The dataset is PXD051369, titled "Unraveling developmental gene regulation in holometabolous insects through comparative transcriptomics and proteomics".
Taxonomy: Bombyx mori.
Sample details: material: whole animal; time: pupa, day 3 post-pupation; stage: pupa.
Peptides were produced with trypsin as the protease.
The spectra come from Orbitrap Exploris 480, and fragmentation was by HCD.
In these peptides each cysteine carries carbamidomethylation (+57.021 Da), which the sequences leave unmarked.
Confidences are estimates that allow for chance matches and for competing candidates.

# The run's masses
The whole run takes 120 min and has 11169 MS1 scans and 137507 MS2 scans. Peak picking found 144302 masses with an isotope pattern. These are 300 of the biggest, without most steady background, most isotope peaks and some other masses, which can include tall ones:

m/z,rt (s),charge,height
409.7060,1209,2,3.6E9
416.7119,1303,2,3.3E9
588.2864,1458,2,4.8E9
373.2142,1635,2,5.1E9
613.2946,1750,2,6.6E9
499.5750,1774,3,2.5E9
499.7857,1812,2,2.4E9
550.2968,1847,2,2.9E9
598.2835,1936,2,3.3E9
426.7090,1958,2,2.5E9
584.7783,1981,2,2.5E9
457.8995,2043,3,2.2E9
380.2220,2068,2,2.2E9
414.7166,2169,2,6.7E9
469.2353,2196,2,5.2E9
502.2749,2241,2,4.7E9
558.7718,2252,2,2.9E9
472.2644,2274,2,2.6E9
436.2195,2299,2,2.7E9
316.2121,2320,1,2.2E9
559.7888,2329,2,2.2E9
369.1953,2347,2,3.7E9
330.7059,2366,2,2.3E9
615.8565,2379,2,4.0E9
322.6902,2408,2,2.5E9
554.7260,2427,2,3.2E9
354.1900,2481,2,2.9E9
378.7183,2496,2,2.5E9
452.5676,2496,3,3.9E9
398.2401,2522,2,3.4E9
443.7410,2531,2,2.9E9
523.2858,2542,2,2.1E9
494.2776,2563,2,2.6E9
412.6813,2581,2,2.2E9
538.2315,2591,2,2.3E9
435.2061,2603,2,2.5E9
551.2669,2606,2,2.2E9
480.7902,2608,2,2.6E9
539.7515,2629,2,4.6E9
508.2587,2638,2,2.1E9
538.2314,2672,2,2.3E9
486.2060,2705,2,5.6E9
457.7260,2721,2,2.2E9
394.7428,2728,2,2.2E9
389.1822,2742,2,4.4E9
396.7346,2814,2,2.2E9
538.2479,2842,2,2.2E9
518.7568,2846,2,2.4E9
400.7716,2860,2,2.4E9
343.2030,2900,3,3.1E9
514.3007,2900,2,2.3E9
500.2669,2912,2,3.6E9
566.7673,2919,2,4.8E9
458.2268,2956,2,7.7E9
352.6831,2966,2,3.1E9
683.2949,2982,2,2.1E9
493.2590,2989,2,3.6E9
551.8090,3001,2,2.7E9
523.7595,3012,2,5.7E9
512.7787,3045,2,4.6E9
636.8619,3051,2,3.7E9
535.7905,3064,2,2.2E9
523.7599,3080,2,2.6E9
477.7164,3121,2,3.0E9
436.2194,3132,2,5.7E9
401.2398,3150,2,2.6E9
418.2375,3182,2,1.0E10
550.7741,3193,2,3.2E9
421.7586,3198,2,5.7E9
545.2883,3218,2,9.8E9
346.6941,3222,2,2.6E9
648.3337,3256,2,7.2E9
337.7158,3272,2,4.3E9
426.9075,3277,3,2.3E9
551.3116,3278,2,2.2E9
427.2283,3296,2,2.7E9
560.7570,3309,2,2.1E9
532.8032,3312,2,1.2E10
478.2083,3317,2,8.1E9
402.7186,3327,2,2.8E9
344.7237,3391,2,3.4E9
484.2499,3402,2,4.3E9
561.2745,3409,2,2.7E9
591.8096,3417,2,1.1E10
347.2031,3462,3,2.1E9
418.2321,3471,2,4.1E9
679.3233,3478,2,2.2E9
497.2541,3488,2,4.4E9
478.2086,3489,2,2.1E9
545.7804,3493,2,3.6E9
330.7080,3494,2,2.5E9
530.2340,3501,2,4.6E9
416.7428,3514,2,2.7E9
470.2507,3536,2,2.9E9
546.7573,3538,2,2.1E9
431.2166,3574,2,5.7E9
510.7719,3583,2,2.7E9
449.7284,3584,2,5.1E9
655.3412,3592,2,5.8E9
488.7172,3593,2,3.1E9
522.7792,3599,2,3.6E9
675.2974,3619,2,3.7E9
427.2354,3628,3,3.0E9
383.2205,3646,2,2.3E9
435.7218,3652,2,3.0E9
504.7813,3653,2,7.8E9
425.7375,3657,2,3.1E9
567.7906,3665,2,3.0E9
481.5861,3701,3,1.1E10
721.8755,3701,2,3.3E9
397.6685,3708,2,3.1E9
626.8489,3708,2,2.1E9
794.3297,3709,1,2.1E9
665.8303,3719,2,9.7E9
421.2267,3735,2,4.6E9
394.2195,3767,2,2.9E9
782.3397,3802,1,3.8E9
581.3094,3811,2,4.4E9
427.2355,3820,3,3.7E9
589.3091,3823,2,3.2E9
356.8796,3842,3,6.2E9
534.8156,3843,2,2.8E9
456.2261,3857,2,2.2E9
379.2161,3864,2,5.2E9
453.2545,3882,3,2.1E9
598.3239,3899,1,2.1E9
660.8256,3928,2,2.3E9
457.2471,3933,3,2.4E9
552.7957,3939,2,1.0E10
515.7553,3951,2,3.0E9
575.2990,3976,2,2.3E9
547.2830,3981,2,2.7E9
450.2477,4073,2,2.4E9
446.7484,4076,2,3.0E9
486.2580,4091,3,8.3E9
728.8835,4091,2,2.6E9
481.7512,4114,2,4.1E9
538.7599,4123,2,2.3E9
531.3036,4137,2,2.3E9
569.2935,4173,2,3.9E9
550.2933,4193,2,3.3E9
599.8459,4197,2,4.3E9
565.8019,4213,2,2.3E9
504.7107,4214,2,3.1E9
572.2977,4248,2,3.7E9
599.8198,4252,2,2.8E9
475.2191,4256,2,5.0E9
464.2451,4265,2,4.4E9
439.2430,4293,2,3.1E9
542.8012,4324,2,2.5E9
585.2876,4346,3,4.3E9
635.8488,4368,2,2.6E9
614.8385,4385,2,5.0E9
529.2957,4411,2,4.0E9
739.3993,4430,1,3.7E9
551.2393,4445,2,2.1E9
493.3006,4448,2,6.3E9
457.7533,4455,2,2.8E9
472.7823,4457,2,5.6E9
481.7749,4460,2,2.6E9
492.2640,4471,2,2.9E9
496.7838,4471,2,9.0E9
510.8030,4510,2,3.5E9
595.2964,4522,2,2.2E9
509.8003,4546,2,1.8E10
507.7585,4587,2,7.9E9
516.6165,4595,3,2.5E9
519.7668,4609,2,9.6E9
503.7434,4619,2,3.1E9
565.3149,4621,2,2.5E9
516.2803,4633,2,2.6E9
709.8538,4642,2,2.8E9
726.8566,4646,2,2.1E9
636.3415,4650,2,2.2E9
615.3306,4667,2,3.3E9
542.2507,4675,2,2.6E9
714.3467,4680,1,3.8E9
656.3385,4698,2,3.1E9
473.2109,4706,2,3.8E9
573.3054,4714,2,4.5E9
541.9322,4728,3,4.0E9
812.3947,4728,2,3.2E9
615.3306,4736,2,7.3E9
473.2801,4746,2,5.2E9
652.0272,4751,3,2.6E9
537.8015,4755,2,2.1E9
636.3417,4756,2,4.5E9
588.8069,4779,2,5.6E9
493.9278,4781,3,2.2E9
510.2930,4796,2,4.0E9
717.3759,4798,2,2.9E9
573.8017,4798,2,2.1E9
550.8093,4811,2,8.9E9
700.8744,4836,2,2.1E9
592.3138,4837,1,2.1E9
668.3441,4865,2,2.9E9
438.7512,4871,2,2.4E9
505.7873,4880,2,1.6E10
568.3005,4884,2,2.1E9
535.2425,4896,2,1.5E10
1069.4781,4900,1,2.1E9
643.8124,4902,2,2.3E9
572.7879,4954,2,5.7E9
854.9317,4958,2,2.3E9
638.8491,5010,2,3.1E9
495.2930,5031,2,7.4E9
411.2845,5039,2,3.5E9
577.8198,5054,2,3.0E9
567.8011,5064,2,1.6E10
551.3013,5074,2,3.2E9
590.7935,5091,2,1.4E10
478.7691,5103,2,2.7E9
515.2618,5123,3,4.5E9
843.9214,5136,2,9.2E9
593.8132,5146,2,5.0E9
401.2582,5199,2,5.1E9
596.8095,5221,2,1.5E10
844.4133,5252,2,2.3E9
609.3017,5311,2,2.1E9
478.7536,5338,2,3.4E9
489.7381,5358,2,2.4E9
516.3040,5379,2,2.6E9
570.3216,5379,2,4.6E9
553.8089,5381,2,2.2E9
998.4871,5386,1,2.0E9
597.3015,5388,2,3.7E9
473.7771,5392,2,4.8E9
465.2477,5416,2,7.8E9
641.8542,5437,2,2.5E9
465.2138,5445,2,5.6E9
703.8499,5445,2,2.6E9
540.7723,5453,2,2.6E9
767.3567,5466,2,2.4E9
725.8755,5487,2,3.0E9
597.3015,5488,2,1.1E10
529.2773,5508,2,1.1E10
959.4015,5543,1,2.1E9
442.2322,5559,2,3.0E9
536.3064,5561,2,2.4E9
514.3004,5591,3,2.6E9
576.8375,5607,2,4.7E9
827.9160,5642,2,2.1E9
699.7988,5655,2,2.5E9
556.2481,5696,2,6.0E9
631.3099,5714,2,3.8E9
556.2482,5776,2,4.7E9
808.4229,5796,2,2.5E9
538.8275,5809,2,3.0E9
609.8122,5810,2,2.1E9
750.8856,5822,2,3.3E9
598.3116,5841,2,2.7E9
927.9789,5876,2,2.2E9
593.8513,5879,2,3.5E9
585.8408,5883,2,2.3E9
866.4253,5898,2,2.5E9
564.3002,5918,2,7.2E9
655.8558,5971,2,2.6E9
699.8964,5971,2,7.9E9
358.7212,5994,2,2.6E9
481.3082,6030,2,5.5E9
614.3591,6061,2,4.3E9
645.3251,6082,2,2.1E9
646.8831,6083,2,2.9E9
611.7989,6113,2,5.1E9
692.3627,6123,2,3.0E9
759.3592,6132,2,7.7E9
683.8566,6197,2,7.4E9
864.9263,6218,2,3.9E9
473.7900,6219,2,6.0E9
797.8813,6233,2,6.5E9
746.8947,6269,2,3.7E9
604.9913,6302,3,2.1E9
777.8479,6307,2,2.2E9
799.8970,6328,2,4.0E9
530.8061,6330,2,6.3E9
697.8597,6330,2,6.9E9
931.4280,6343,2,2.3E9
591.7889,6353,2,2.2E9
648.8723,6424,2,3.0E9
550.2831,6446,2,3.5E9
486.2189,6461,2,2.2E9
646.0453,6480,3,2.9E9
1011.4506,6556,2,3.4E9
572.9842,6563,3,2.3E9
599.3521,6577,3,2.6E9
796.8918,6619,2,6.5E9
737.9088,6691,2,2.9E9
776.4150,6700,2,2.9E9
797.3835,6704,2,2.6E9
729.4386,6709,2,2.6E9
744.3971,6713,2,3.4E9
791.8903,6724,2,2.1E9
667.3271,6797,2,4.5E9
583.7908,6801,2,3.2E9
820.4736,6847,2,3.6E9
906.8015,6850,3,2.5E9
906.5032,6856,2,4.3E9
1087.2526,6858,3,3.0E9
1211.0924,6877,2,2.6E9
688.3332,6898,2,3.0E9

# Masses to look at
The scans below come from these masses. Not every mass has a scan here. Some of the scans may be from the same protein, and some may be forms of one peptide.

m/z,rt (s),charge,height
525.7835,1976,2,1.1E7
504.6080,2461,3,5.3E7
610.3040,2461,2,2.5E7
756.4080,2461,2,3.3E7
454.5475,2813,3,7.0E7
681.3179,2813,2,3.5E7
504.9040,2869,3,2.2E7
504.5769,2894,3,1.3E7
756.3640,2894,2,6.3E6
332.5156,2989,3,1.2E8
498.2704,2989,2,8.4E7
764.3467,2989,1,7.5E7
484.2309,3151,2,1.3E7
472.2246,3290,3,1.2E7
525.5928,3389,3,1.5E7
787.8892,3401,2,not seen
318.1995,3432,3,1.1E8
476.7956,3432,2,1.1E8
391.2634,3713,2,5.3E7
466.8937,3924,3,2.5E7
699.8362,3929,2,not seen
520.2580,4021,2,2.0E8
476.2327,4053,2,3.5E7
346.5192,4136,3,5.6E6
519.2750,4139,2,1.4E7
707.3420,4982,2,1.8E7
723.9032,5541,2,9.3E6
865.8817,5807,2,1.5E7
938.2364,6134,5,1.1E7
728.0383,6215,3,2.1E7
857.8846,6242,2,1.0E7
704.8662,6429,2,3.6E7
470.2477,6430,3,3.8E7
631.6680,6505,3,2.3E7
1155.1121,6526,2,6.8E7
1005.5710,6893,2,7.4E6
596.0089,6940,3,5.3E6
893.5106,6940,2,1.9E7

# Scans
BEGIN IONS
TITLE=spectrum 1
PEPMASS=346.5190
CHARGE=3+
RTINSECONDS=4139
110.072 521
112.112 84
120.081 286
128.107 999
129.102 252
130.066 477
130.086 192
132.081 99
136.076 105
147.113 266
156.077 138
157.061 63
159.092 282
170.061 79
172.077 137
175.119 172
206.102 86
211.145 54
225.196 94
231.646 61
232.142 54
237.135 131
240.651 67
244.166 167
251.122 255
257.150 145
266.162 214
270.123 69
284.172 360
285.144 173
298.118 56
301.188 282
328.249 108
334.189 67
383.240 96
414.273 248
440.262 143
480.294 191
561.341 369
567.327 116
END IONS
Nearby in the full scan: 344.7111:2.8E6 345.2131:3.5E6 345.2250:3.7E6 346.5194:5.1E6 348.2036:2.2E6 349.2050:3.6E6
Peptide call: [+42.0106]-LEWSPVHK
Probability: 0.85
From: V-type proton ATPase subunit H (733031, Q1HPJ9)
Interpreted peaks: immonium H at 110.072; a1 at 128.107; y1-H2O at 129.102; y1-NH3 at 130.086; y1 at 147.113; immonium W at 159.092; internal-VH at 237.135; y4^2+ at 240.651; a2 at 257.150; y2-H2O at 266.162; y2 at 284.172; b2 at 285.144; internal-PVH at 334.189; y3 at 383.240; y4 at 480.294; y5 at 567.327

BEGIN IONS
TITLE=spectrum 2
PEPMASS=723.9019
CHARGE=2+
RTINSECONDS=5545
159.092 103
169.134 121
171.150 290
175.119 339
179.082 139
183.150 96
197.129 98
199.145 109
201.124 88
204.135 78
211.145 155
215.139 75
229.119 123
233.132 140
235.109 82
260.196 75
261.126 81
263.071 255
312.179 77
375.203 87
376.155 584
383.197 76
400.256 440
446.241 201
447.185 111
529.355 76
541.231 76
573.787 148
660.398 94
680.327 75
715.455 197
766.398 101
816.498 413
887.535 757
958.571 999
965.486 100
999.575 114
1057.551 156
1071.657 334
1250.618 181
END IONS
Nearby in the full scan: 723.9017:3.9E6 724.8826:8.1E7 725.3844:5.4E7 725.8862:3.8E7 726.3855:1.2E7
Peptide call: IDM[+15.9949]IAATSVLQIR
Probability: 0.99
From: V-type proton ATPase subunit H (733031, Q1HPJ9)
Interpreted peaks: y1 at 175.119; a2 at 201.124; b2 at 229.119; internal-M[+15.9949]I-CO at 233.132; internal-M[+15.9949]I at 261.126; internal-DM[+15.9949] at 263.071; b3 at 376.155; y6 at 715.455; y7 at 816.498; y8 at 887.535; y9 at 958.571; y10 at 1071.657

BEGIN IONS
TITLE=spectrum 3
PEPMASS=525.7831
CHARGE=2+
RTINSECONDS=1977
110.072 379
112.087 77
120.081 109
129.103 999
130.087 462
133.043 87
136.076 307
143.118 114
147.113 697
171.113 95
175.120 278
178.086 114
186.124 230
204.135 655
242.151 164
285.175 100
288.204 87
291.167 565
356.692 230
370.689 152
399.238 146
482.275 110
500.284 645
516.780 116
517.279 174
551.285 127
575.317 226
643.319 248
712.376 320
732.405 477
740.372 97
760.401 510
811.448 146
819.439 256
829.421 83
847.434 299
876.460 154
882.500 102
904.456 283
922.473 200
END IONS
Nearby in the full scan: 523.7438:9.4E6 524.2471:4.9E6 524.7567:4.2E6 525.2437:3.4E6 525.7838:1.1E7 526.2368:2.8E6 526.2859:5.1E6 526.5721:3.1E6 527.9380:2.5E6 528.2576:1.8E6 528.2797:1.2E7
Peptide call: RLETPYSGK
Probability: 0.99
From: Cuticle protein 3 (692800, Q2F6B8)
Interpreted peaks: immonium R-NH3 at 112.087; y1-H2O at 129.103; y1-NH3 at 130.087; immonium Y at 136.076; y1 at 147.113; y2-H2O at 186.124; y2 at 204.135; y3 at 291.167; b3 at 399.238; b4-H2O at 482.275; b4 at 500.284; precursor-H2O^2+ at 516.780; y5 at 551.285; a6 at 732.405; b6 at 760.401; a7 at 819.439; b7-H2O at 829.421; b7 at 847.434; a8 at 876.460; b8 at 904.456

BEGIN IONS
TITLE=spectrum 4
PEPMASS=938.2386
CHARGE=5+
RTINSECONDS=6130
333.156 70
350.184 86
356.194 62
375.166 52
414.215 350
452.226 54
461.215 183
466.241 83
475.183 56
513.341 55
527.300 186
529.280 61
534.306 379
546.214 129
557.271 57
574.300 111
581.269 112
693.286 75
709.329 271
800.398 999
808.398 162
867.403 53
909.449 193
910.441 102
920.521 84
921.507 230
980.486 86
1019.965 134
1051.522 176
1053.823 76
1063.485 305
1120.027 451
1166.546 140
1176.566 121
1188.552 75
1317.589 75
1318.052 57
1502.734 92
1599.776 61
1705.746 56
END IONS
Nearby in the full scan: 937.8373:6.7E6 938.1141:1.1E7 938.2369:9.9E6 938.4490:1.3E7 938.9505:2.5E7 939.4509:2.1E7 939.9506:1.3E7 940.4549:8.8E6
Peptide call: YIHIPNPYIHIDNPYDGGFGPYAHDYEPYVGEATVQDQYR as its M+3 isotope
Probability: 0.80
Other possibilities: YIHIPNPYIHIDN[+0.9840]PYDGGFGPYAHDYEPYVGEATVQDQYR as its M+2 isotope [0.05]
A deamidated peptide is hard to tell from a heavier isotope of the unmodified one.
From: Cuticle protein 3 (692800, Q2F6B8)
Interpreted peaks (best match): internal-NPY at 375.166; b3 at 414.215; y3 at 466.241; b4 at 527.300; y4 at 581.269; y5 at 709.329; y6 at 808.398; y7 at 909.449; y8 at 980.486; b27^3+ at 1053.823; y10 at 1166.546

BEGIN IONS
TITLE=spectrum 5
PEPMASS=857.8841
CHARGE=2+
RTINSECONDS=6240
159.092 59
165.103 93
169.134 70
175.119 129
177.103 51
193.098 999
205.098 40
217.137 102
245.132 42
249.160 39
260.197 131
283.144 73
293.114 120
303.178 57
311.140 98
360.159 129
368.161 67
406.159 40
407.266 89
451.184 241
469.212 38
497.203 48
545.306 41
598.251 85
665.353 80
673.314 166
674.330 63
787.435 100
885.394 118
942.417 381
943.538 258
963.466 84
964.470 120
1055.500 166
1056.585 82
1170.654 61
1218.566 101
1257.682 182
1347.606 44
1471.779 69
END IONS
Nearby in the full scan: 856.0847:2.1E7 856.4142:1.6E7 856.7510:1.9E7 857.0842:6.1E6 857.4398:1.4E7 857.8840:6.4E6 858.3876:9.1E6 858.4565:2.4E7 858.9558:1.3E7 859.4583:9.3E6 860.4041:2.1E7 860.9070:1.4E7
Peptide call: GFYEYIGPDGFMYR
Probability: 0.99
From: Cuticle protein 3 (692800, Q2F6B8)
Interpreted peaks: y1 at 175.119; a2 at 177.103; b2 at 205.098; b3 at 368.161; a4 at 469.212; b4 at 497.203; y5 at 673.314; y7 at 885.394; y8 at 942.417; y9 at 1055.500; y10 at 1218.566; y11 at 1347.606

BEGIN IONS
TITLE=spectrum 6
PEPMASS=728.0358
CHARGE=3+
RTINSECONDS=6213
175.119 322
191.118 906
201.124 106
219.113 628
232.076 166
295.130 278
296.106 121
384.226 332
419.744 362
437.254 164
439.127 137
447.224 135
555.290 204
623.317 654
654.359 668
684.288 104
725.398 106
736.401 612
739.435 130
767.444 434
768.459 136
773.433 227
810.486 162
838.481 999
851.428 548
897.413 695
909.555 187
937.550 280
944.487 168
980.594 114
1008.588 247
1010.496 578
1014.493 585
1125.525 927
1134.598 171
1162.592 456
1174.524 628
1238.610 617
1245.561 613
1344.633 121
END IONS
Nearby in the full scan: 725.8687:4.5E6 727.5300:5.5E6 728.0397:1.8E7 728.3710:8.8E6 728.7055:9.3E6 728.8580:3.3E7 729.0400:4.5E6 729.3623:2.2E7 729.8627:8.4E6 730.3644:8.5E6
Peptide call: SRDPVVLAVACYDIGEYVR
Probability: 0.99
From: V-type proton ATPase subunit H (733031, Q1HPJ9)
Interpreted peaks: y1 at 175.119; internal-AC at 232.076; b7^2+ at 384.226; b8^2+ at 419.744; y3 at 437.254; internal-CYD at 439.127; b5 at 555.290; y5 at 623.317; b6 at 654.359; y6 at 736.401; b7 at 767.444; a8 at 810.486; b8 at 838.481; y7 at 851.428; a9 at 909.555; b9 at 937.550; a10 at 980.594; b10 at 1008.588; y8 at 1014.493; y9 at 1174.524; y10 at 1245.561; y11 at 1344.633

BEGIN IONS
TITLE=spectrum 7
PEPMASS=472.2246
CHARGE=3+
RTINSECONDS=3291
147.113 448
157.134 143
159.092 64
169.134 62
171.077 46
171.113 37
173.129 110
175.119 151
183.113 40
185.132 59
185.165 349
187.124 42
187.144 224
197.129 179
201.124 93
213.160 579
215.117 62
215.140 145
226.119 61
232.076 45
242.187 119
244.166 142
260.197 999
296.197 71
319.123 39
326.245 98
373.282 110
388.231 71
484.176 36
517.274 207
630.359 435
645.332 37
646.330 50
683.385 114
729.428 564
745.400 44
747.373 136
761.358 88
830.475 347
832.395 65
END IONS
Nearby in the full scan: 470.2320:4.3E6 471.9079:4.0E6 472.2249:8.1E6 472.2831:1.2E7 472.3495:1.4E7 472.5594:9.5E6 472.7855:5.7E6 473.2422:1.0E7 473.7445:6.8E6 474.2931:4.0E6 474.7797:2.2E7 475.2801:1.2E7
Peptide call: LACWHPQLM[+15.9949]DK
Probability: 0.90
From: V-type proton ATPase subunit H (733031, Q1HPJ9)
Interpreted peaks: y1 at 147.113; a2 at 157.134; immonium W at 159.092; b2 at 185.132; y6 at 747.373

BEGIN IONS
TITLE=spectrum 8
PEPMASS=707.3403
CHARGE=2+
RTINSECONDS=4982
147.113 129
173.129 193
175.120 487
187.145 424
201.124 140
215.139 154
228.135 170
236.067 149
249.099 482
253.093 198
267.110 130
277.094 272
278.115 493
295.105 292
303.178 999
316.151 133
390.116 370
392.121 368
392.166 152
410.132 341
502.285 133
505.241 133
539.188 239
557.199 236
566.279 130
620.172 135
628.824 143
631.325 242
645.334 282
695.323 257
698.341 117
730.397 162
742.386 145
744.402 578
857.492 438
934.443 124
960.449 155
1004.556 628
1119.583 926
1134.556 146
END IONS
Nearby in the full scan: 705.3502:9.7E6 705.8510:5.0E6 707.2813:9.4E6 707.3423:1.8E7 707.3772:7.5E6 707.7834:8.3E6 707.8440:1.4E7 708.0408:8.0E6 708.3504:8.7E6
Peptide call: [+42.0106]-DHDFIVNLDQR
Probability: 0.85
From: V-type proton ATPase subunit H (733031, Q1HPJ9)
Interpreted peaks: y1 at 175.120; internal-NL at 228.135; internal-HD at 253.093; a2 at 267.110; b2-H2O at 277.094; b2 at 295.105; y2 at 303.178; b3-H2O at 392.121; b3 at 410.132; b4-H2O at 539.188; b4 at 557.199; y10^2+ at 628.824; y5 at 645.334; precursor-H2O^2+ at 698.341; y6 at 744.402; y7 at 857.492; y8 at 1004.556; y9 at 1119.583

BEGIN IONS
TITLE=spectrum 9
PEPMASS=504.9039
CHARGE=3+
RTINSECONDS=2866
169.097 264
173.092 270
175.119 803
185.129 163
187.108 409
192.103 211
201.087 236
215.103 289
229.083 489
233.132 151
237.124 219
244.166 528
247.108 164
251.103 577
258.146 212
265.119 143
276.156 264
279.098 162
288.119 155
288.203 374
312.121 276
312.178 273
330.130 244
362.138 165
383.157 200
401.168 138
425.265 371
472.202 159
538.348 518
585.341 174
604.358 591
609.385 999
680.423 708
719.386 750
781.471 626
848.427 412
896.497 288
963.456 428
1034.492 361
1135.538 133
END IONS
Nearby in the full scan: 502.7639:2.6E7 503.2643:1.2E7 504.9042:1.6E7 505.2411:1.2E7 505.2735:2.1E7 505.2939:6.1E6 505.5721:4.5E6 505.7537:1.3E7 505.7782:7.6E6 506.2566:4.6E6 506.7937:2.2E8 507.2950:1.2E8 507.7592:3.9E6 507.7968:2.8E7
Peptide call: VDYTADEN[+0.9840]GFRPK
Probability: 0.99
From: Cuticle protein 3 (692800, Q2F6B8)
Interpreted peaks: a2 at 187.108; b2 at 215.103; y2 at 244.166; internal-TAD at 288.119; y5 at 604.358; y6 at 719.386; y7 at 848.427; y8 at 963.456; y9 at 1034.492; y10 at 1135.538

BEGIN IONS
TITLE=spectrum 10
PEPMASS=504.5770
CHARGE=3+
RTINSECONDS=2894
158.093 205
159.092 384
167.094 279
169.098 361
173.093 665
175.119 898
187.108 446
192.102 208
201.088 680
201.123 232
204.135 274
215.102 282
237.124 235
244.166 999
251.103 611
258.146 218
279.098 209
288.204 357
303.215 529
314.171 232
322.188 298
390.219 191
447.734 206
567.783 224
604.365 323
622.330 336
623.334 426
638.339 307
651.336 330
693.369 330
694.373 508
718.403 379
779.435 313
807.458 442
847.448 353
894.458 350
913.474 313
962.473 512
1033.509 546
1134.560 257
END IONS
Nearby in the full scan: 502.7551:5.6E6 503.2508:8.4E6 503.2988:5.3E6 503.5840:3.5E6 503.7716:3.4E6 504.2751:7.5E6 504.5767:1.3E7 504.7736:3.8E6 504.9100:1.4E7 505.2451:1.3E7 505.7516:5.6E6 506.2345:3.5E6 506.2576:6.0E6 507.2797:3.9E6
Relative to scan 9, the neutral mass is about 0.98 Da lighter. Recurring here: scan 9's b2, y2 and y5. Moved by the same mass: scan 9's y6 to 718.403, y7 to 847.448, y8 to 962.473, y9 to 1033.509, y10 to 1134.560.
Peptide call: VDYTADENGFRPK
Probability: 0.99
From: Cuticle protein 3 (692800, Q2F6B8)
Interpreted peaks: a2 at 187.108; b2 at 215.102; y2 at 244.166; y10^2+ at 567.783; y5 at 604.365; y6 at 718.403; y7 at 847.448; y8 at 962.473; y9 at 1033.509; y10 at 1134.560

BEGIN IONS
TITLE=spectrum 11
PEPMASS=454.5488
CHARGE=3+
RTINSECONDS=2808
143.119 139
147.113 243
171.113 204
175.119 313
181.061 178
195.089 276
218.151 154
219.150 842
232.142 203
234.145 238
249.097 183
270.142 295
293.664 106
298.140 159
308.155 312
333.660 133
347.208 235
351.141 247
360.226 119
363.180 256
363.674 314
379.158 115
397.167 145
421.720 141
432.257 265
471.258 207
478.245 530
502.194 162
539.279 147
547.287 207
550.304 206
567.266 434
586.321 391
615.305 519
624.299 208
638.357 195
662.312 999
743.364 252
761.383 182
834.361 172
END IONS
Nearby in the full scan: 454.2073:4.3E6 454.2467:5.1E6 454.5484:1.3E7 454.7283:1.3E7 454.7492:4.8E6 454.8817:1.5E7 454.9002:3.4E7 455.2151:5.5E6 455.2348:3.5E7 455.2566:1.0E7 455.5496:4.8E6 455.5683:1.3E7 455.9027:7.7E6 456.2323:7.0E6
Peptide call: QDEFVQHMTAR
Probability: 0.99
From: V-type proton ATPase subunit H (733031, Q1HPJ9)
Interpreted peaks: y1 at 175.119; y5^2+ at 308.155; y3 at 347.208; y6-H2O^2+ at 363.180; y6-NH3^2+ at 363.674; internal-QHM at 397.167; y7^2+ at 421.720; y4 at 478.245; b4-H2O at 502.194; y5 at 615.305; y6 at 743.364

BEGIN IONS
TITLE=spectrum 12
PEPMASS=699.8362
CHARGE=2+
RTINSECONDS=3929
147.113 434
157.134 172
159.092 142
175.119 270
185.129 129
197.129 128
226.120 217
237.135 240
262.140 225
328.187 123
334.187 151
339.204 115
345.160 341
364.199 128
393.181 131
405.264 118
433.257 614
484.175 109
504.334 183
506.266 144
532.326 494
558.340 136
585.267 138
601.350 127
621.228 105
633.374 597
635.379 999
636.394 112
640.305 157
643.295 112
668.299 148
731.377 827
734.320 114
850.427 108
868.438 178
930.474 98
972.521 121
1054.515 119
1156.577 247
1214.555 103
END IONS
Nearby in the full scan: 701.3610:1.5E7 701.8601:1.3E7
Compared with scan 7, this peptide measures about 15.99 Da lighter. The peaks in common include that scan's b2 and y1. Shifted by that mass: that scan's y6 to 731.377.
Peptide call: LACWHPQLMDK
Probability: 0.99
From: V-type proton ATPase subunit H (733031, Q1HPJ9)
Interpreted peaks: y1 at 147.113; a2 at 157.134; immonium W at 159.092; b2 at 185.129; y2 at 262.140; internal-PQL at 339.204; b3 at 345.160; y3 at 393.181; internal-CWH at 484.175; y4 at 506.266; a5 at 640.305; y10^2+ at 643.295; b5 at 668.299; y6 at 731.377; y7-H2O at 850.427; y7 at 868.438; y8 at 1054.515; y9 at 1214.555

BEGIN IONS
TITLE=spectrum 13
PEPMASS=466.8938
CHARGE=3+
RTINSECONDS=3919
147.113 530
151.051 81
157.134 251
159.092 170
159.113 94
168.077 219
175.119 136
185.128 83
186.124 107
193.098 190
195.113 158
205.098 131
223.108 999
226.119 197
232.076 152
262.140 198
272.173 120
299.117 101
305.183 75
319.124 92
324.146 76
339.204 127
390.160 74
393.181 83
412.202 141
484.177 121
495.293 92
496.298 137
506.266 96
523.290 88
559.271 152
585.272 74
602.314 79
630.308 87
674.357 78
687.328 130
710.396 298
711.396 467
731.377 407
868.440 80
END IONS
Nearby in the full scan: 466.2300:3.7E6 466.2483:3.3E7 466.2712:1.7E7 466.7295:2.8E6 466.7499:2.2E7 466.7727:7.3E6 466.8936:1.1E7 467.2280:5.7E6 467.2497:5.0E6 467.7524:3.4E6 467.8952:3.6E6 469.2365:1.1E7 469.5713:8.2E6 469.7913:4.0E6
The same neutral mass as scan 12, in a different charge state and at about the same time. The peaks in common include that scan's b2, y1, y2, y3, y4, y6 and y7.
Peptide call: LACWHPQLMDK
Probability: 0.99
From: V-type proton ATPase subunit H (733031, Q1HPJ9)
Interpreted peaks: y1 at 147.113; a2 at 157.134; immonium W at 159.092; b2 at 185.128; y2 at 262.140; internal-PQL at 339.204; y3 at 393.181; internal-CWH at 484.177; y4 at 506.266; internal-PQLMD at 585.272; y6 at 731.377; y7 at 868.440

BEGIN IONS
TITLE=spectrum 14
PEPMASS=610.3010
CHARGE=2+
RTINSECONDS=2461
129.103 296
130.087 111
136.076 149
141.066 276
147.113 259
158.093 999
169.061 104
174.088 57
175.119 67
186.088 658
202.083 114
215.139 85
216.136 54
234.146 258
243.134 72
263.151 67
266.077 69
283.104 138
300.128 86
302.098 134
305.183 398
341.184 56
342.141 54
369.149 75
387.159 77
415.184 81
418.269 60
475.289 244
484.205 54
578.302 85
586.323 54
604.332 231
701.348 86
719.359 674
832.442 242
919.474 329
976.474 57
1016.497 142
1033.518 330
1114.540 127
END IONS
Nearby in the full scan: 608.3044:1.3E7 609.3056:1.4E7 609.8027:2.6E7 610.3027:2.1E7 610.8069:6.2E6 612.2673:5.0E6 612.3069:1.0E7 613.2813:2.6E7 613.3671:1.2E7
Peptide call: NANSIDEGIASK as its M+1 isotope
Probability: 0.99
From: Cuticle protein 3 (692800, Q2F6B8)
Interpreted peaks: y1-H2O at 129.103; y1-NH3 at 130.087; y1 at 147.113; a2 at 158.093; b2-NH3 at 169.061; internal-NS-CO at 174.088; b2 at 186.088; internal-NS at 202.083; y2-H2O at 216.136; y2 at 234.146; b3-NH3 at 283.104; b3 at 300.128; internal-DEG at 302.098; y3 at 305.183; b4-H2O at 369.149; b4 at 387.159; internal-IDEG at 415.184; y4 at 418.269; y5 at 475.289; y6-H2O at 586.323; y6 at 604.332; y7-H2O at 701.348; y7 at 719.359; y8 at 832.442; y9 at 919.474; y10-NH3 at 1016.497; y10 at 1033.518

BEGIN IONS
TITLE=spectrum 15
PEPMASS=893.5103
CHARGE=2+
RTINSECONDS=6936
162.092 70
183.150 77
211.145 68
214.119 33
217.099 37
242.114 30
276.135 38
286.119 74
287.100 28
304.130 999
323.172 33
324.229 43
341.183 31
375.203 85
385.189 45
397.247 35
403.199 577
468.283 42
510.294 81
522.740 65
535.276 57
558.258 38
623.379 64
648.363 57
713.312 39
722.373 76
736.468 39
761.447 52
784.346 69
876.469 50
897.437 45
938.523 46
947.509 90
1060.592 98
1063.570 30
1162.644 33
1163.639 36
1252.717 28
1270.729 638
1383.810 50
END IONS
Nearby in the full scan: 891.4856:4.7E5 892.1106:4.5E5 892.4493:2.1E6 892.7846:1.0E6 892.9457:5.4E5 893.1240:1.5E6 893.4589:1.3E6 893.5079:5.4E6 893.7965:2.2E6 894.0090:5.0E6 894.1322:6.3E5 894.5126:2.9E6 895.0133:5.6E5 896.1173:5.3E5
Peptide call: [+42.0106]-FNVIPILADILSDSVK
Probability: 0.85
From: V-type proton ATPase subunit H (733031, Q1HPJ9)
Interpreted peaks: a1 at 162.092; internal-IP-CO at 183.150; internal-IP at 211.145; internal-NV at 214.119; a2 at 276.135; b2-H2O at 286.119; b2-NH3 at 287.100; b2 at 304.130; internal-IPI at 324.229; a3 at 375.203; b3-H2O at 385.189; b3 at 403.199; internal-PILAD at 510.294; y5 at 535.276; internal-PILADI at 623.379; y6 at 648.363; y7 at 761.447; y8 at 876.469; y9 at 947.509; y10 at 1060.592; y12-H2O at 1252.717; y12 at 1270.729; y13 at 1383.810

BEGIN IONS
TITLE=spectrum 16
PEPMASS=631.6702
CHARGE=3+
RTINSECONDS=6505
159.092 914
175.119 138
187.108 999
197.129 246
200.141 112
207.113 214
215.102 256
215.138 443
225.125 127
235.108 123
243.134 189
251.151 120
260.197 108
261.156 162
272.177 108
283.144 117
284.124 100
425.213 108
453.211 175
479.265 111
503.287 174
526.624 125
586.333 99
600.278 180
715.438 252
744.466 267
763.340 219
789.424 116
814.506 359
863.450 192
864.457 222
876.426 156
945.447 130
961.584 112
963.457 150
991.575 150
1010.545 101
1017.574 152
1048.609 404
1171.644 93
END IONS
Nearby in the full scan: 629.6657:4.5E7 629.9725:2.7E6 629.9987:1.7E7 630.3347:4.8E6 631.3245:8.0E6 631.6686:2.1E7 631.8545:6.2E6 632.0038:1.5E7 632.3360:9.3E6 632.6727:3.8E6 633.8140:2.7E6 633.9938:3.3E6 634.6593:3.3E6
Peptide call: SDLHFYLSWLKDQLK
Probability: 0.99
From: V-type proton ATPase subunit H (733031, Q1HPJ9)
Interpreted peaks: immonium W at 159.092; y2 at 260.197; a4 at 425.213; b4 at 453.211; y4 at 503.287; y12^3+ at 526.624; b5 at 600.278; y6 at 744.466; b6 at 763.340; y12^2+ at 789.424; b7 at 876.426; b8-H2O at 945.447; b8 at 963.457; y8 at 1017.574

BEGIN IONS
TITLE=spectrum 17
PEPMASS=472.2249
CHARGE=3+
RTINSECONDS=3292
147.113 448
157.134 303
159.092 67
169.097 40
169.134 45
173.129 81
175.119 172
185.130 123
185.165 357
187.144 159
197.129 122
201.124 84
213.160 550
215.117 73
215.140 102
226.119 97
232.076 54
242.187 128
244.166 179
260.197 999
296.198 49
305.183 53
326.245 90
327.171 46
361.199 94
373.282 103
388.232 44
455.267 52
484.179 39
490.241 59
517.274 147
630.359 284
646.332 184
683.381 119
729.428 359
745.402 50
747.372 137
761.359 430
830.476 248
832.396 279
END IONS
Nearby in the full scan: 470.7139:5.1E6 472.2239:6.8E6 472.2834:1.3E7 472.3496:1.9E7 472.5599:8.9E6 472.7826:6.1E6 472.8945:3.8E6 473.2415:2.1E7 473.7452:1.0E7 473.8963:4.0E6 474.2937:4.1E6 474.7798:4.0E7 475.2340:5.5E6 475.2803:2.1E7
The same precursor as scan 7 and at about the same time. The peaks in common include scan 7's b2, y1 and y6.
Peptide call: LACWHPQLM[+15.9949]DK
Probability: 0.90
From: V-type proton ATPase subunit H (733031, Q1HPJ9)
Interpreted peaks: y1 at 147.113; a2 at 157.134; immonium W at 159.092; b2 at 185.130; y6 at 747.372

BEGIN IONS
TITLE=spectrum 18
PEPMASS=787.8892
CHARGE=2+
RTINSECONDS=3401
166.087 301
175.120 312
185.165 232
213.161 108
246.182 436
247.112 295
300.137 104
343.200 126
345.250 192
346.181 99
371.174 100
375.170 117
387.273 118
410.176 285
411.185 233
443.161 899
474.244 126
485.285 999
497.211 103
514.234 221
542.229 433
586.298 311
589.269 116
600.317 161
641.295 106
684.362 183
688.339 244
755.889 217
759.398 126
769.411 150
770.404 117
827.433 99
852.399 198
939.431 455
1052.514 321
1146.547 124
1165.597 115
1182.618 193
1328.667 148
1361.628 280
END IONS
Peptide call: VM[+15.9949]YLLSHDDPNVR
Probability: 0.99
From: V-type proton ATPase subunit H (733031, Q1HPJ9)
Interpreted peaks: y1 at 175.120; b2 at 247.112; b3 at 410.176; y4 at 485.285; y5 at 600.317; precursor-CH4SO^2+ at 755.889; y7 at 852.399; y8 at 939.431; y9 at 1052.514; y10 at 1165.597; y11 at 1328.667

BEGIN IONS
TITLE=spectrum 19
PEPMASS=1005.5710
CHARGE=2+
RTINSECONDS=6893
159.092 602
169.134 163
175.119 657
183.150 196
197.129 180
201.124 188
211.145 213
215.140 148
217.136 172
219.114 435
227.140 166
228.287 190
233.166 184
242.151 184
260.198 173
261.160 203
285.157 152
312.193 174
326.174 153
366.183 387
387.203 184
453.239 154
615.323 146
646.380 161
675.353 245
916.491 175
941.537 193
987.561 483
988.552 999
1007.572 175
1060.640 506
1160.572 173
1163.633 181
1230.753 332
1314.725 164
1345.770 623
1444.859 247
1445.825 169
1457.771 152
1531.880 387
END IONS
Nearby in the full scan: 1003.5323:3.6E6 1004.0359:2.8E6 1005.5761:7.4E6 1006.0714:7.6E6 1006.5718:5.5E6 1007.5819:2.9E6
Peptide call: FAFLSVDGISTLLSILASR
Probability: 0.99
From: V-type proton ATPase subunit H (733031, Q1HPJ9)
Interpreted peaks: y1 at 175.119; b2 at 219.114; b3 at 366.183; y6 at 646.380; y10 at 1060.640; y12 at 1230.753; y13 at 1345.770; y14 at 1444.859; y15 at 1531.880

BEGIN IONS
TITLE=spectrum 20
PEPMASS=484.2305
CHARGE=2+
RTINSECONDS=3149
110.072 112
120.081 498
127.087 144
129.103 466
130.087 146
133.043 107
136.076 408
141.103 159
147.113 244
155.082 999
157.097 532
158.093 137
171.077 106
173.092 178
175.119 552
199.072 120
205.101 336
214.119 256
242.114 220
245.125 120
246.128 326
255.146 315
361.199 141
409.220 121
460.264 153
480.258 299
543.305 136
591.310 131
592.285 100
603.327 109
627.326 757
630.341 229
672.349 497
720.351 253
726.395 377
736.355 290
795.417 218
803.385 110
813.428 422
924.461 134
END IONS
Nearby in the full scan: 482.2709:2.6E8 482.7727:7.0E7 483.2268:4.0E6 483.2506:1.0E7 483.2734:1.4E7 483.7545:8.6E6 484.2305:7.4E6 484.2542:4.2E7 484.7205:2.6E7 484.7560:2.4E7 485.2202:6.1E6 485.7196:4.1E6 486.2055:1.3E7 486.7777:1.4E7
Peptide call: CLQM[+15.9949]MLR
Probability: 0.40
Other possibilities: CLQMM[+15.9949]LR [0.15]
The site of the modification is ambiguous.
From: V-type proton ATPase subunit H (733031, Q1HPJ9), if the peptide is right
Interpreted peaks (best match): a1 at 133.043; y1-NH3 at 158.093; y1 at 175.119; a2 at 246.128; y5-CH4SO at 630.341

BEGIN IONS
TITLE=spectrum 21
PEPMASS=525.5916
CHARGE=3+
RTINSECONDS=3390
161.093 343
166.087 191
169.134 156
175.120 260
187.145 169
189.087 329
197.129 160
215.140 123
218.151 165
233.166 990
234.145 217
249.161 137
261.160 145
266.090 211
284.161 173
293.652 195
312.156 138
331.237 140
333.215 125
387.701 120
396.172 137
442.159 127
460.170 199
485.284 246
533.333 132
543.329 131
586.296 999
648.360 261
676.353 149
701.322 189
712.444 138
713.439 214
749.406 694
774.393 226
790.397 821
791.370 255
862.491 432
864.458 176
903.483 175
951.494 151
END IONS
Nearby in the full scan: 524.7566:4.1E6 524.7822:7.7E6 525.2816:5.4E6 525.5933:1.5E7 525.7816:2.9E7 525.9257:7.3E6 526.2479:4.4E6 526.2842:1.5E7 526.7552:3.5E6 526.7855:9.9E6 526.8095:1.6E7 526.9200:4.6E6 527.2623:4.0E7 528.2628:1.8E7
Peptide call: VM[+15.9949]YLLSHDDPNVR
Probability: 0.60
From: V-type proton ATPase subunit H (733031, Q1HPJ9), if the peptide is right
Interpreted peaks: y1 at 175.120; y4 at 485.284

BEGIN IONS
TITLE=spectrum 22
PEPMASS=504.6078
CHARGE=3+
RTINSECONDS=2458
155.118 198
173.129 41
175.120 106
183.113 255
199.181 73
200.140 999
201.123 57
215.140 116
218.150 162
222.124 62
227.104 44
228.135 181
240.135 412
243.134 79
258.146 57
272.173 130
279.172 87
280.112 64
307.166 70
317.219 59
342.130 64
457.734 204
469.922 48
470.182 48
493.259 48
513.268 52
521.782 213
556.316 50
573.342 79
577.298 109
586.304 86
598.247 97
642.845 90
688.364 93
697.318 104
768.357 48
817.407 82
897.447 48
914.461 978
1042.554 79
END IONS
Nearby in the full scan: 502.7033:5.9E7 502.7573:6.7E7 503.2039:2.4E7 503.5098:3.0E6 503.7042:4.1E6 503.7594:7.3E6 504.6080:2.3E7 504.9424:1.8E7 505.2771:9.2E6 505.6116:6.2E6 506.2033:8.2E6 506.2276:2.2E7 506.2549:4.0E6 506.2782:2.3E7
Peptide call: NLIEKPEDQQVAK
Probability: 0.99
From: V-type proton ATPase subunit H (733031, Q1HPJ9)
Interpreted peaks: a2 at 200.140; y2-NH3 at 201.123; internal-IE-CO at 215.140; y2 at 218.150; internal-PE at 227.104; b2 at 228.135; internal-EK-H2O at 240.135; internal-IE at 243.134; internal-EK at 258.146; y3 at 317.219; internal-PED at 342.130; y8^2+ at 457.734; y9-NH3^2+ at 513.268; y9^2+ at 521.782; y5-NH3 at 556.316; y5 at 573.342; y10-H2O^2+ at 577.298; y10^2+ at 586.304; internal-PEDQQ at 598.247; y11^2+ at 642.845; y6 at 688.364; internal-PEDQQV at 697.318; y7 at 817.407; y8 at 914.461; y9 at 1042.554

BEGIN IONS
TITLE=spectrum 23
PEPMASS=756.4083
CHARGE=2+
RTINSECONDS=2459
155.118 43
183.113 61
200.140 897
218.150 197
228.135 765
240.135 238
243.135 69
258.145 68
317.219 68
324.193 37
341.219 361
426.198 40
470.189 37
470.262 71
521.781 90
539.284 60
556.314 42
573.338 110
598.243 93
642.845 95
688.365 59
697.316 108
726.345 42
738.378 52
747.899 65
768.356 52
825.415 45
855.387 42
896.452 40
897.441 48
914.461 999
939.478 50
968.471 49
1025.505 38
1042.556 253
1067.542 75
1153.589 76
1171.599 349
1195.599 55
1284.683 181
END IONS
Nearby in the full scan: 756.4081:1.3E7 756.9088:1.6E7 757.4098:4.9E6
Same neutral mass as scan 22, at another charge and at about the same time. The peaks in common include that scan's y2, y3, y5, y6, y8, y9, y9^2+ and y11^2+.
Peptide call: NLIEKPEDQQVAK
Probability: 0.99
From: V-type proton ATPase subunit H (733031, Q1HPJ9)
Interpreted peaks: a2 at 200.140; y2 at 218.150; b2 at 228.135; internal-EK-H2O at 240.135; internal-IE at 243.135; internal-EK at 258.145; y3 at 317.219; b3-NH3 at 324.193; b3 at 341.219; internal-PEDQ at 470.189; b4 at 470.262; y9^2+ at 521.781; y5-NH3 at 556.314; y5 at 573.338; y11^2+ at 642.845; y6 at 688.365; internal-PEDQQV at 697.316; precursor-NH3^2+ at 747.899; y8-H2O at 896.452; y8-NH3 at 897.441; y8 at 914.461; b8 at 939.478; y9 at 1042.556; b9 at 1067.542; y10-H2O at 1153.589; y10 at 1171.599; b10 at 1195.599; y11 at 1284.683

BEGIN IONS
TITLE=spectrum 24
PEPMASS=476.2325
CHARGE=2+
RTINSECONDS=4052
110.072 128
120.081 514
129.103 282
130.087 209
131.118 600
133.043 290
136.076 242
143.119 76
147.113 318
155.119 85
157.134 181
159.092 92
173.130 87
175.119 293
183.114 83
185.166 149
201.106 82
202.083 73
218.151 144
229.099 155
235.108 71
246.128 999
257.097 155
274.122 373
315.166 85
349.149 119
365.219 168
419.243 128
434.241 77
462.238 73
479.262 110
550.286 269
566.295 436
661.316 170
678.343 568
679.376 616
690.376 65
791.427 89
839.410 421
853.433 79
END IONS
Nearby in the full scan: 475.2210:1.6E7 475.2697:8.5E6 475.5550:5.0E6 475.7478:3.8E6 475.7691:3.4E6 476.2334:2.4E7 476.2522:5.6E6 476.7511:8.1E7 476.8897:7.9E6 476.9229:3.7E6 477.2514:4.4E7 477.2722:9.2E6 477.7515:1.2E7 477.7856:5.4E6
Peptide call: CLQMMLR
Probability: 0.99
From: V-type proton ATPase subunit H (733031, Q1HPJ9)
Interpreted peaks: a1 at 133.043; y1 at 175.119; a2 at 246.128; b2 at 274.122; y3 at 419.243; y4 at 550.286; y5-NH3 at 661.316; y5 at 678.343; y6 at 791.427

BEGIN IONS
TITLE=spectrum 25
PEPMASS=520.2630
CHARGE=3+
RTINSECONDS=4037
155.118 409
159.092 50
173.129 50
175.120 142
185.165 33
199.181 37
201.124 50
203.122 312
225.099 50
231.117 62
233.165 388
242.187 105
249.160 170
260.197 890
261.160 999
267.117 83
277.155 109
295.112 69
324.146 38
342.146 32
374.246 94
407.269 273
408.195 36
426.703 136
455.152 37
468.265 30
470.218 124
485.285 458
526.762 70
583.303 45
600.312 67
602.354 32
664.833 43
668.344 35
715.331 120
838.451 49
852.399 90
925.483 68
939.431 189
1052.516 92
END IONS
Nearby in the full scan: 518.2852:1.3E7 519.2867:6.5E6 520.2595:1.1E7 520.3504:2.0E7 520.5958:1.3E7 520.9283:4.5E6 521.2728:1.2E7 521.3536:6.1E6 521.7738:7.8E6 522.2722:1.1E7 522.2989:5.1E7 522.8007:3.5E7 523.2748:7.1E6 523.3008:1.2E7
Against scan 18, this peptide measures about 16.00 Da lighter. The peaks in common include scan 18's y1, y4, y5, y7, y8 and y9. Moved by the same mass: scan 18's b2 to 231.117.
Peptide call: VMYLLSHDDPNVR
Probability: 0.99
From: V-type proton ATPase subunit H (733031, Q1HPJ9)
Interpreted peaks: y1 at 175.120; a2 at 203.122; b2 at 231.117; internal-MYL at 408.195; y7^2+ at 426.703; internal-SHDD at 455.152; y8^2+ at 470.218; y4 at 485.285; y9^2+ at 526.762; y10^2+ at 583.303; y5 at 600.312; y11^2+ at 664.833; y7 at 852.399; y8 at 939.431; y9 at 1052.516

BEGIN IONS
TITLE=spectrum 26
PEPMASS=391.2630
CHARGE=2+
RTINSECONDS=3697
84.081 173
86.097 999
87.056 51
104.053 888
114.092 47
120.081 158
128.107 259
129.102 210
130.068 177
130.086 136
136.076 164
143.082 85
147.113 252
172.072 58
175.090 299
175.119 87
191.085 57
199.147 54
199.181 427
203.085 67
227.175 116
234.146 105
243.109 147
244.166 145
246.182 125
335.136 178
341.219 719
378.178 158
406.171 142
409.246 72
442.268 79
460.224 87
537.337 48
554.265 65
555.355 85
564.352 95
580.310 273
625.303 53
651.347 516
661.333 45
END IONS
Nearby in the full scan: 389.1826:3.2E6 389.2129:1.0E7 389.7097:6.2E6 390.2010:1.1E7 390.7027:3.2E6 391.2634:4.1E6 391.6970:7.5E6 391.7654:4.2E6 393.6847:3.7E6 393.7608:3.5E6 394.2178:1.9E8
Peptide call: LILTPPK
Probability: 0.99
From: Cuticle protein 3 (692800, Q2F6B8)
Interpreted peaks: immonium K-NH3 at 84.081; immonium L/I at 86.097; y1-H2O at 129.102; y1-NH3 at 130.086; y1 at 147.113; a2 at 199.181; b2 at 227.175; y2 at 244.166; y3 at 341.219; internal-LTPP at 409.246; y4 at 442.268; y5-H2O at 537.337; y5 at 555.355

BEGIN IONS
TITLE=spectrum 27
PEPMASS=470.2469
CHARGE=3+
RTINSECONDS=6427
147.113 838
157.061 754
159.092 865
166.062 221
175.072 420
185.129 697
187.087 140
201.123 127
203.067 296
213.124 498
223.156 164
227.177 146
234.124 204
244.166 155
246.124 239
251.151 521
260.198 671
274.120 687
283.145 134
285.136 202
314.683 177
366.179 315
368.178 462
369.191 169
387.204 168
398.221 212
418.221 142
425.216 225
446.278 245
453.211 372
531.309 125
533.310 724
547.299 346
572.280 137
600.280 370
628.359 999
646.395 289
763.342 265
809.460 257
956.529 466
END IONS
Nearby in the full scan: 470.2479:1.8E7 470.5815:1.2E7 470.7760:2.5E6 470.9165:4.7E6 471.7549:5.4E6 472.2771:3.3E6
Against scan 16, this peptide measures about 484.27 Da lighter. Recurring here: that scan's b4, b5, b6 and y2. Moved by the same mass, divided by the ion's charge: scan 16's y8 to 533.310 (y4 here), y12^2+ to 547.299 (y8^2+ here).
Peptide call: SDLHFYLSWLK
Probability: 0.99
From: V-type proton ATPase subunit H (733031, Q1HPJ9)
Interpreted peaks: y1 at 147.113; immonium W at 159.092; a2 at 175.072; internal-LS at 201.123; b2 at 203.067; internal-LH-CO at 223.156; internal-SW-CO at 246.124; internal-LH at 251.151; y2 at 260.198; internal-SW at 274.120; internal-HF at 285.136; internal-DLH at 366.179; internal-LSW-H2O at 369.191; internal-LSW at 387.204; internal-LHF at 398.221; a4 at 425.216; y3 at 446.278; b4 at 453.211; y4 at 533.310; y8^2+ at 547.299; a5 at 572.280; b5 at 600.280; y5 at 646.395; b6 at 763.342; y6 at 809.460; y7 at 956.529

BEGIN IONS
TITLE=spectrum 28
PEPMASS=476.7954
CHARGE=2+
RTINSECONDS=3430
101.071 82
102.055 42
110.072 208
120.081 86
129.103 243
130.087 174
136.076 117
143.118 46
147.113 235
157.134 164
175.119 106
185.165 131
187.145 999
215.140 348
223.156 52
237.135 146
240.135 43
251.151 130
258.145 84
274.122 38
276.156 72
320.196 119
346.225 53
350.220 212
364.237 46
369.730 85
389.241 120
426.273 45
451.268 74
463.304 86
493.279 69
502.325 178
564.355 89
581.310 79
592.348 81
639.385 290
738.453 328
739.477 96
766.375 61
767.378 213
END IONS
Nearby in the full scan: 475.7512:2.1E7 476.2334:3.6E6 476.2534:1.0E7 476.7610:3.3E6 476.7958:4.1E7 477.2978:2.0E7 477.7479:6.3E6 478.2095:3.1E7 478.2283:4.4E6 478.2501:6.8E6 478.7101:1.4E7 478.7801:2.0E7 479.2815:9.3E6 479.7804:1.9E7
Peptide call: TLVHLLEK
Probability: 0.99
From: V-type proton ATPase subunit H (733031, Q1HPJ9)
Interpreted peaks: immonium E at 102.055; immonium H at 110.072; y1-H2O at 129.103; y1-NH3 at 130.087; y1 at 147.113; a2 at 187.145; b2 at 215.140; internal-HL-CO at 223.156; internal-VH at 237.135; internal-HL at 251.151; y2-H2O at 258.145; y2 at 276.156; y5^2+ at 320.196; internal-LVH at 350.220; internal-HLL at 364.237; y6^2+ at 369.730; y3 at 389.241; y7^2+ at 426.273; b4 at 451.268; internal-LVHL at 463.304; internal-HLLE at 493.279; y4 at 502.325; b5 at 564.355; y5 at 639.385; y6 at 738.453

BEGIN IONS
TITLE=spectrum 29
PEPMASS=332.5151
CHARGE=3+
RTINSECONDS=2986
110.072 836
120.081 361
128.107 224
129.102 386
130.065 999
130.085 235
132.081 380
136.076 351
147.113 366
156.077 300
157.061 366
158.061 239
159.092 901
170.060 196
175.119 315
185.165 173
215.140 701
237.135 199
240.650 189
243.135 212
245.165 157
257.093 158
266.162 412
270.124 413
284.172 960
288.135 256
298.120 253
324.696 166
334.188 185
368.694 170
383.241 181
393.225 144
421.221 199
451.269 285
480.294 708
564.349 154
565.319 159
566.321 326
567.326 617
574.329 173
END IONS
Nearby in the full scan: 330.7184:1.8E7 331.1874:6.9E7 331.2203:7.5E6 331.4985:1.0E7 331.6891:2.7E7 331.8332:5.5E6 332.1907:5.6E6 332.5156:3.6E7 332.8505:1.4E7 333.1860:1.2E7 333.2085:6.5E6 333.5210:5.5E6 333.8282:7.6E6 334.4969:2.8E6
Relative to scan 1, this peptide measures about 42.01 Da lighter. Shared peaks include that scan's y1, y2, y3, y4, y4^2+ and y5. Moved by the same mass: scan 1's b2 to 243.135.
Peptide call: LEWSPVHK
Probability: 0.99
From: V-type proton ATPase subunit H (733031, Q1HPJ9)
Interpreted peaks: immonium H at 110.072; y1-H2O at 129.102; y1-NH3 at 130.085; y1 at 147.113; immonium W at 159.092; a2 at 215.140; internal-VH at 237.135; y4^2+ at 240.650; b2 at 243.135; y2-H2O at 266.162; y2 at 284.172; internal-PVH at 334.188; y6-NH3^2+ at 368.694; y3 at 383.241; internal-SPVH at 421.221; y4 at 480.294; y5 at 567.326

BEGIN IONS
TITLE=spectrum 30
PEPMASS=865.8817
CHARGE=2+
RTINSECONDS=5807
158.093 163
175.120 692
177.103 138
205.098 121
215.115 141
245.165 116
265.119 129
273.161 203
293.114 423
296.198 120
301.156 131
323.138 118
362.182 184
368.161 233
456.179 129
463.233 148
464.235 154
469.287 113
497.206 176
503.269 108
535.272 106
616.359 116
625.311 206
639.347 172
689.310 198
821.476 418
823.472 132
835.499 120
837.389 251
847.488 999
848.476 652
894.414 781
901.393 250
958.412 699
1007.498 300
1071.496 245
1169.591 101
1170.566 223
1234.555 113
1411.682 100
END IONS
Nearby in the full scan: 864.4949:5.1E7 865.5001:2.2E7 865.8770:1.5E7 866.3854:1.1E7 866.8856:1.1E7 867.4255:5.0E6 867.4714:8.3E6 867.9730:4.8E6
Relative to scan 5, the neutral mass is about 16.00 Da heavier. Recurring here: scan 5's b2, b3, b4 and y1. Shifted by that mass: that scan's y5 to 689.310, y7 to 901.393, y8 to 958.412, y9 to 1071.496, y10 to 1234.555.
Peptide call: GFYEYIGPDGFM[+15.9949]YR
Probability: 0.99
From: Cuticle protein 3 (692800, Q2F6B8)
Interpreted peaks: y1-NH3 at 158.093; y1 at 175.120; a2 at 177.103; b2 at 205.098; b3 at 368.161; internal-YEY at 456.179; b4 at 497.206; y5-CH4SO at 625.311; y5 at 689.310; y7-CH4SO at 837.389; y8-CH4SO at 894.414; y7 at 901.393; y8 at 958.412; y9-CH4SO at 1007.498; y9 at 1071.496; y10-CH4SO at 1170.566; y10 at 1234.555

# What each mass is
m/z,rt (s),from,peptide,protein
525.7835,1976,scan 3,RLETPYSGK,Cuticle protein 3 (Q2F6B8)
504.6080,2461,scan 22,NLIEKPEDQQVAK,V-type proton ATPase subunit H (Q1HPJ9)
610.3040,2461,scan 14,NANSIDEGIASK as its M+1 isotope,Cuticle protein 3 (Q2F6B8)
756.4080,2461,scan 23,NLIEKPEDQQVAK,V-type proton ATPase subunit H (Q1HPJ9)
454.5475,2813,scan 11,QDEFVQHMTAR,V-type proton ATPase subunit H (Q1HPJ9)
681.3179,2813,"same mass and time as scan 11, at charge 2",QDEFVQHMTAR,V-type proton ATPase subunit H (Q1HPJ9)
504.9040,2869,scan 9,VDYTADEN[+0.9840]GFRPK,Cuticle protein 3 (Q2F6B8)
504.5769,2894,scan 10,VDYTADENGFRPK,Cuticle protein 3 (Q2F6B8)
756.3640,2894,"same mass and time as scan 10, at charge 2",VDYTADENGFRPK,Cuticle protein 3 (Q2F6B8)
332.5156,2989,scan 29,LEWSPVHK,V-type proton ATPase subunit H (Q1HPJ9)
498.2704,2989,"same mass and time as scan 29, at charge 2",LEWSPVHK,V-type proton ATPase subunit H (Q1HPJ9)
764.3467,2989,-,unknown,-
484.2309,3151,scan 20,CLQM[+15.9949]MLR (only a guess),"V-type proton ATPase subunit H (Q1HPJ9), if the peptide is right"
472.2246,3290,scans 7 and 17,LACWHPQLM[+15.9949]DK,V-type proton ATPase subunit H (Q1HPJ9)
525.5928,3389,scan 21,VM[+15.9949]YLLSHDDPNVR (uncertain),"V-type proton ATPase subunit H (Q1HPJ9), if the peptide is right"
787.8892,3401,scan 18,VM[+15.9949]YLLSHDDPNVR,V-type proton ATPase subunit H (Q1HPJ9)
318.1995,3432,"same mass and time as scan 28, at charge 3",TLVHLLEK,V-type proton ATPase subunit H (Q1HPJ9)
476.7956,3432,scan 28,TLVHLLEK,V-type proton ATPase subunit H (Q1HPJ9)
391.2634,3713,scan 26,LILTPPK,Cuticle protein 3 (Q2F6B8)
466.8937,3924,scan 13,LACWHPQLMDK,V-type proton ATPase subunit H (Q1HPJ9)
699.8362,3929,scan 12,LACWHPQLMDK,V-type proton ATPase subunit H (Q1HPJ9)
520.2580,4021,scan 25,VMYLLSHDDPNVR,V-type proton ATPase subunit H (Q1HPJ9)
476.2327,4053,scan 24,CLQMMLR,V-type proton ATPase subunit H (Q1HPJ9)
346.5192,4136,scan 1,[+42.0106]-LEWSPVHK,V-type proton ATPase subunit H (Q1HPJ9)
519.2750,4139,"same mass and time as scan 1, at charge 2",[+42.0106]-LEWSPVHK,V-type proton ATPase subunit H (Q1HPJ9)
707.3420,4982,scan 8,[+42.0106]-DHDFIVNLDQR,V-type proton ATPase subunit H (Q1HPJ9)
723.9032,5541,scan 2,IDM[+15.9949]IAATSVLQIR,V-type proton ATPase subunit H (Q1HPJ9)
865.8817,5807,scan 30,GFYEYIGPDGFM[+15.9949]YR,Cuticle protein 3 (Q2F6B8)
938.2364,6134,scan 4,YIHIPNPYIHIDNPYDGGFGPYAHDYEPYVGEATVQDQYR as its M+3 isotope (uncertain),Cuticle protein 3 (Q2F6B8)
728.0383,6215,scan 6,SRDPVVLAVACYDIGEYVR,V-type proton ATPase subunit H (Q1HPJ9)
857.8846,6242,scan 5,GFYEYIGPDGFMYR,Cuticle protein 3 (Q2F6B8)
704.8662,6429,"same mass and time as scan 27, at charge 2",SDLHFYLSWLK,V-type proton ATPase subunit H (Q1HPJ9)
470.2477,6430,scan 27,SDLHFYLSWLK,V-type proton ATPase subunit H (Q1HPJ9)
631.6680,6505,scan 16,SDLHFYLSWLKDQLK,V-type proton ATPase subunit H (Q1HPJ9)
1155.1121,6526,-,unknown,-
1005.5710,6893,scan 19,FAFLSVDGISTLLSILASR,V-type proton ATPase subunit H (Q1HPJ9)
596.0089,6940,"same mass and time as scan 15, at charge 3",[+42.0106]-FNVIPILADILSDSVK,V-type proton ATPase subunit H (Q1HPJ9)
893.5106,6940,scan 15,[+42.0106]-FNVIPILADILSDSVK,V-type proton ATPase subunit H (Q1HPJ9)

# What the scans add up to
- Scans 1, 2, 6, 7, 8, 11, 12, 13, 15, 16, 17, 18, 19, 22, 23, 24, 25, 27, 28 and 29: 14 peptides of V-type proton ATPase subunit H (733031, Q1HPJ9). These scans cover residues 21-33, 57-67, 138-148, 153-178, 191-197, 203-221, 250-265, 278-290, 351-358, 380-406 and 424-436 of its 475 residues. Scans 20 and 21 may belong here too.
- Scans 3, 4, 5, 9, 10, 14, 26 and 30: 6 peptides of Cuticle protein 3 (692800, Q2F6B8). These scans cover residues 46-92, 141-179 and 182-190 of its 197 residues.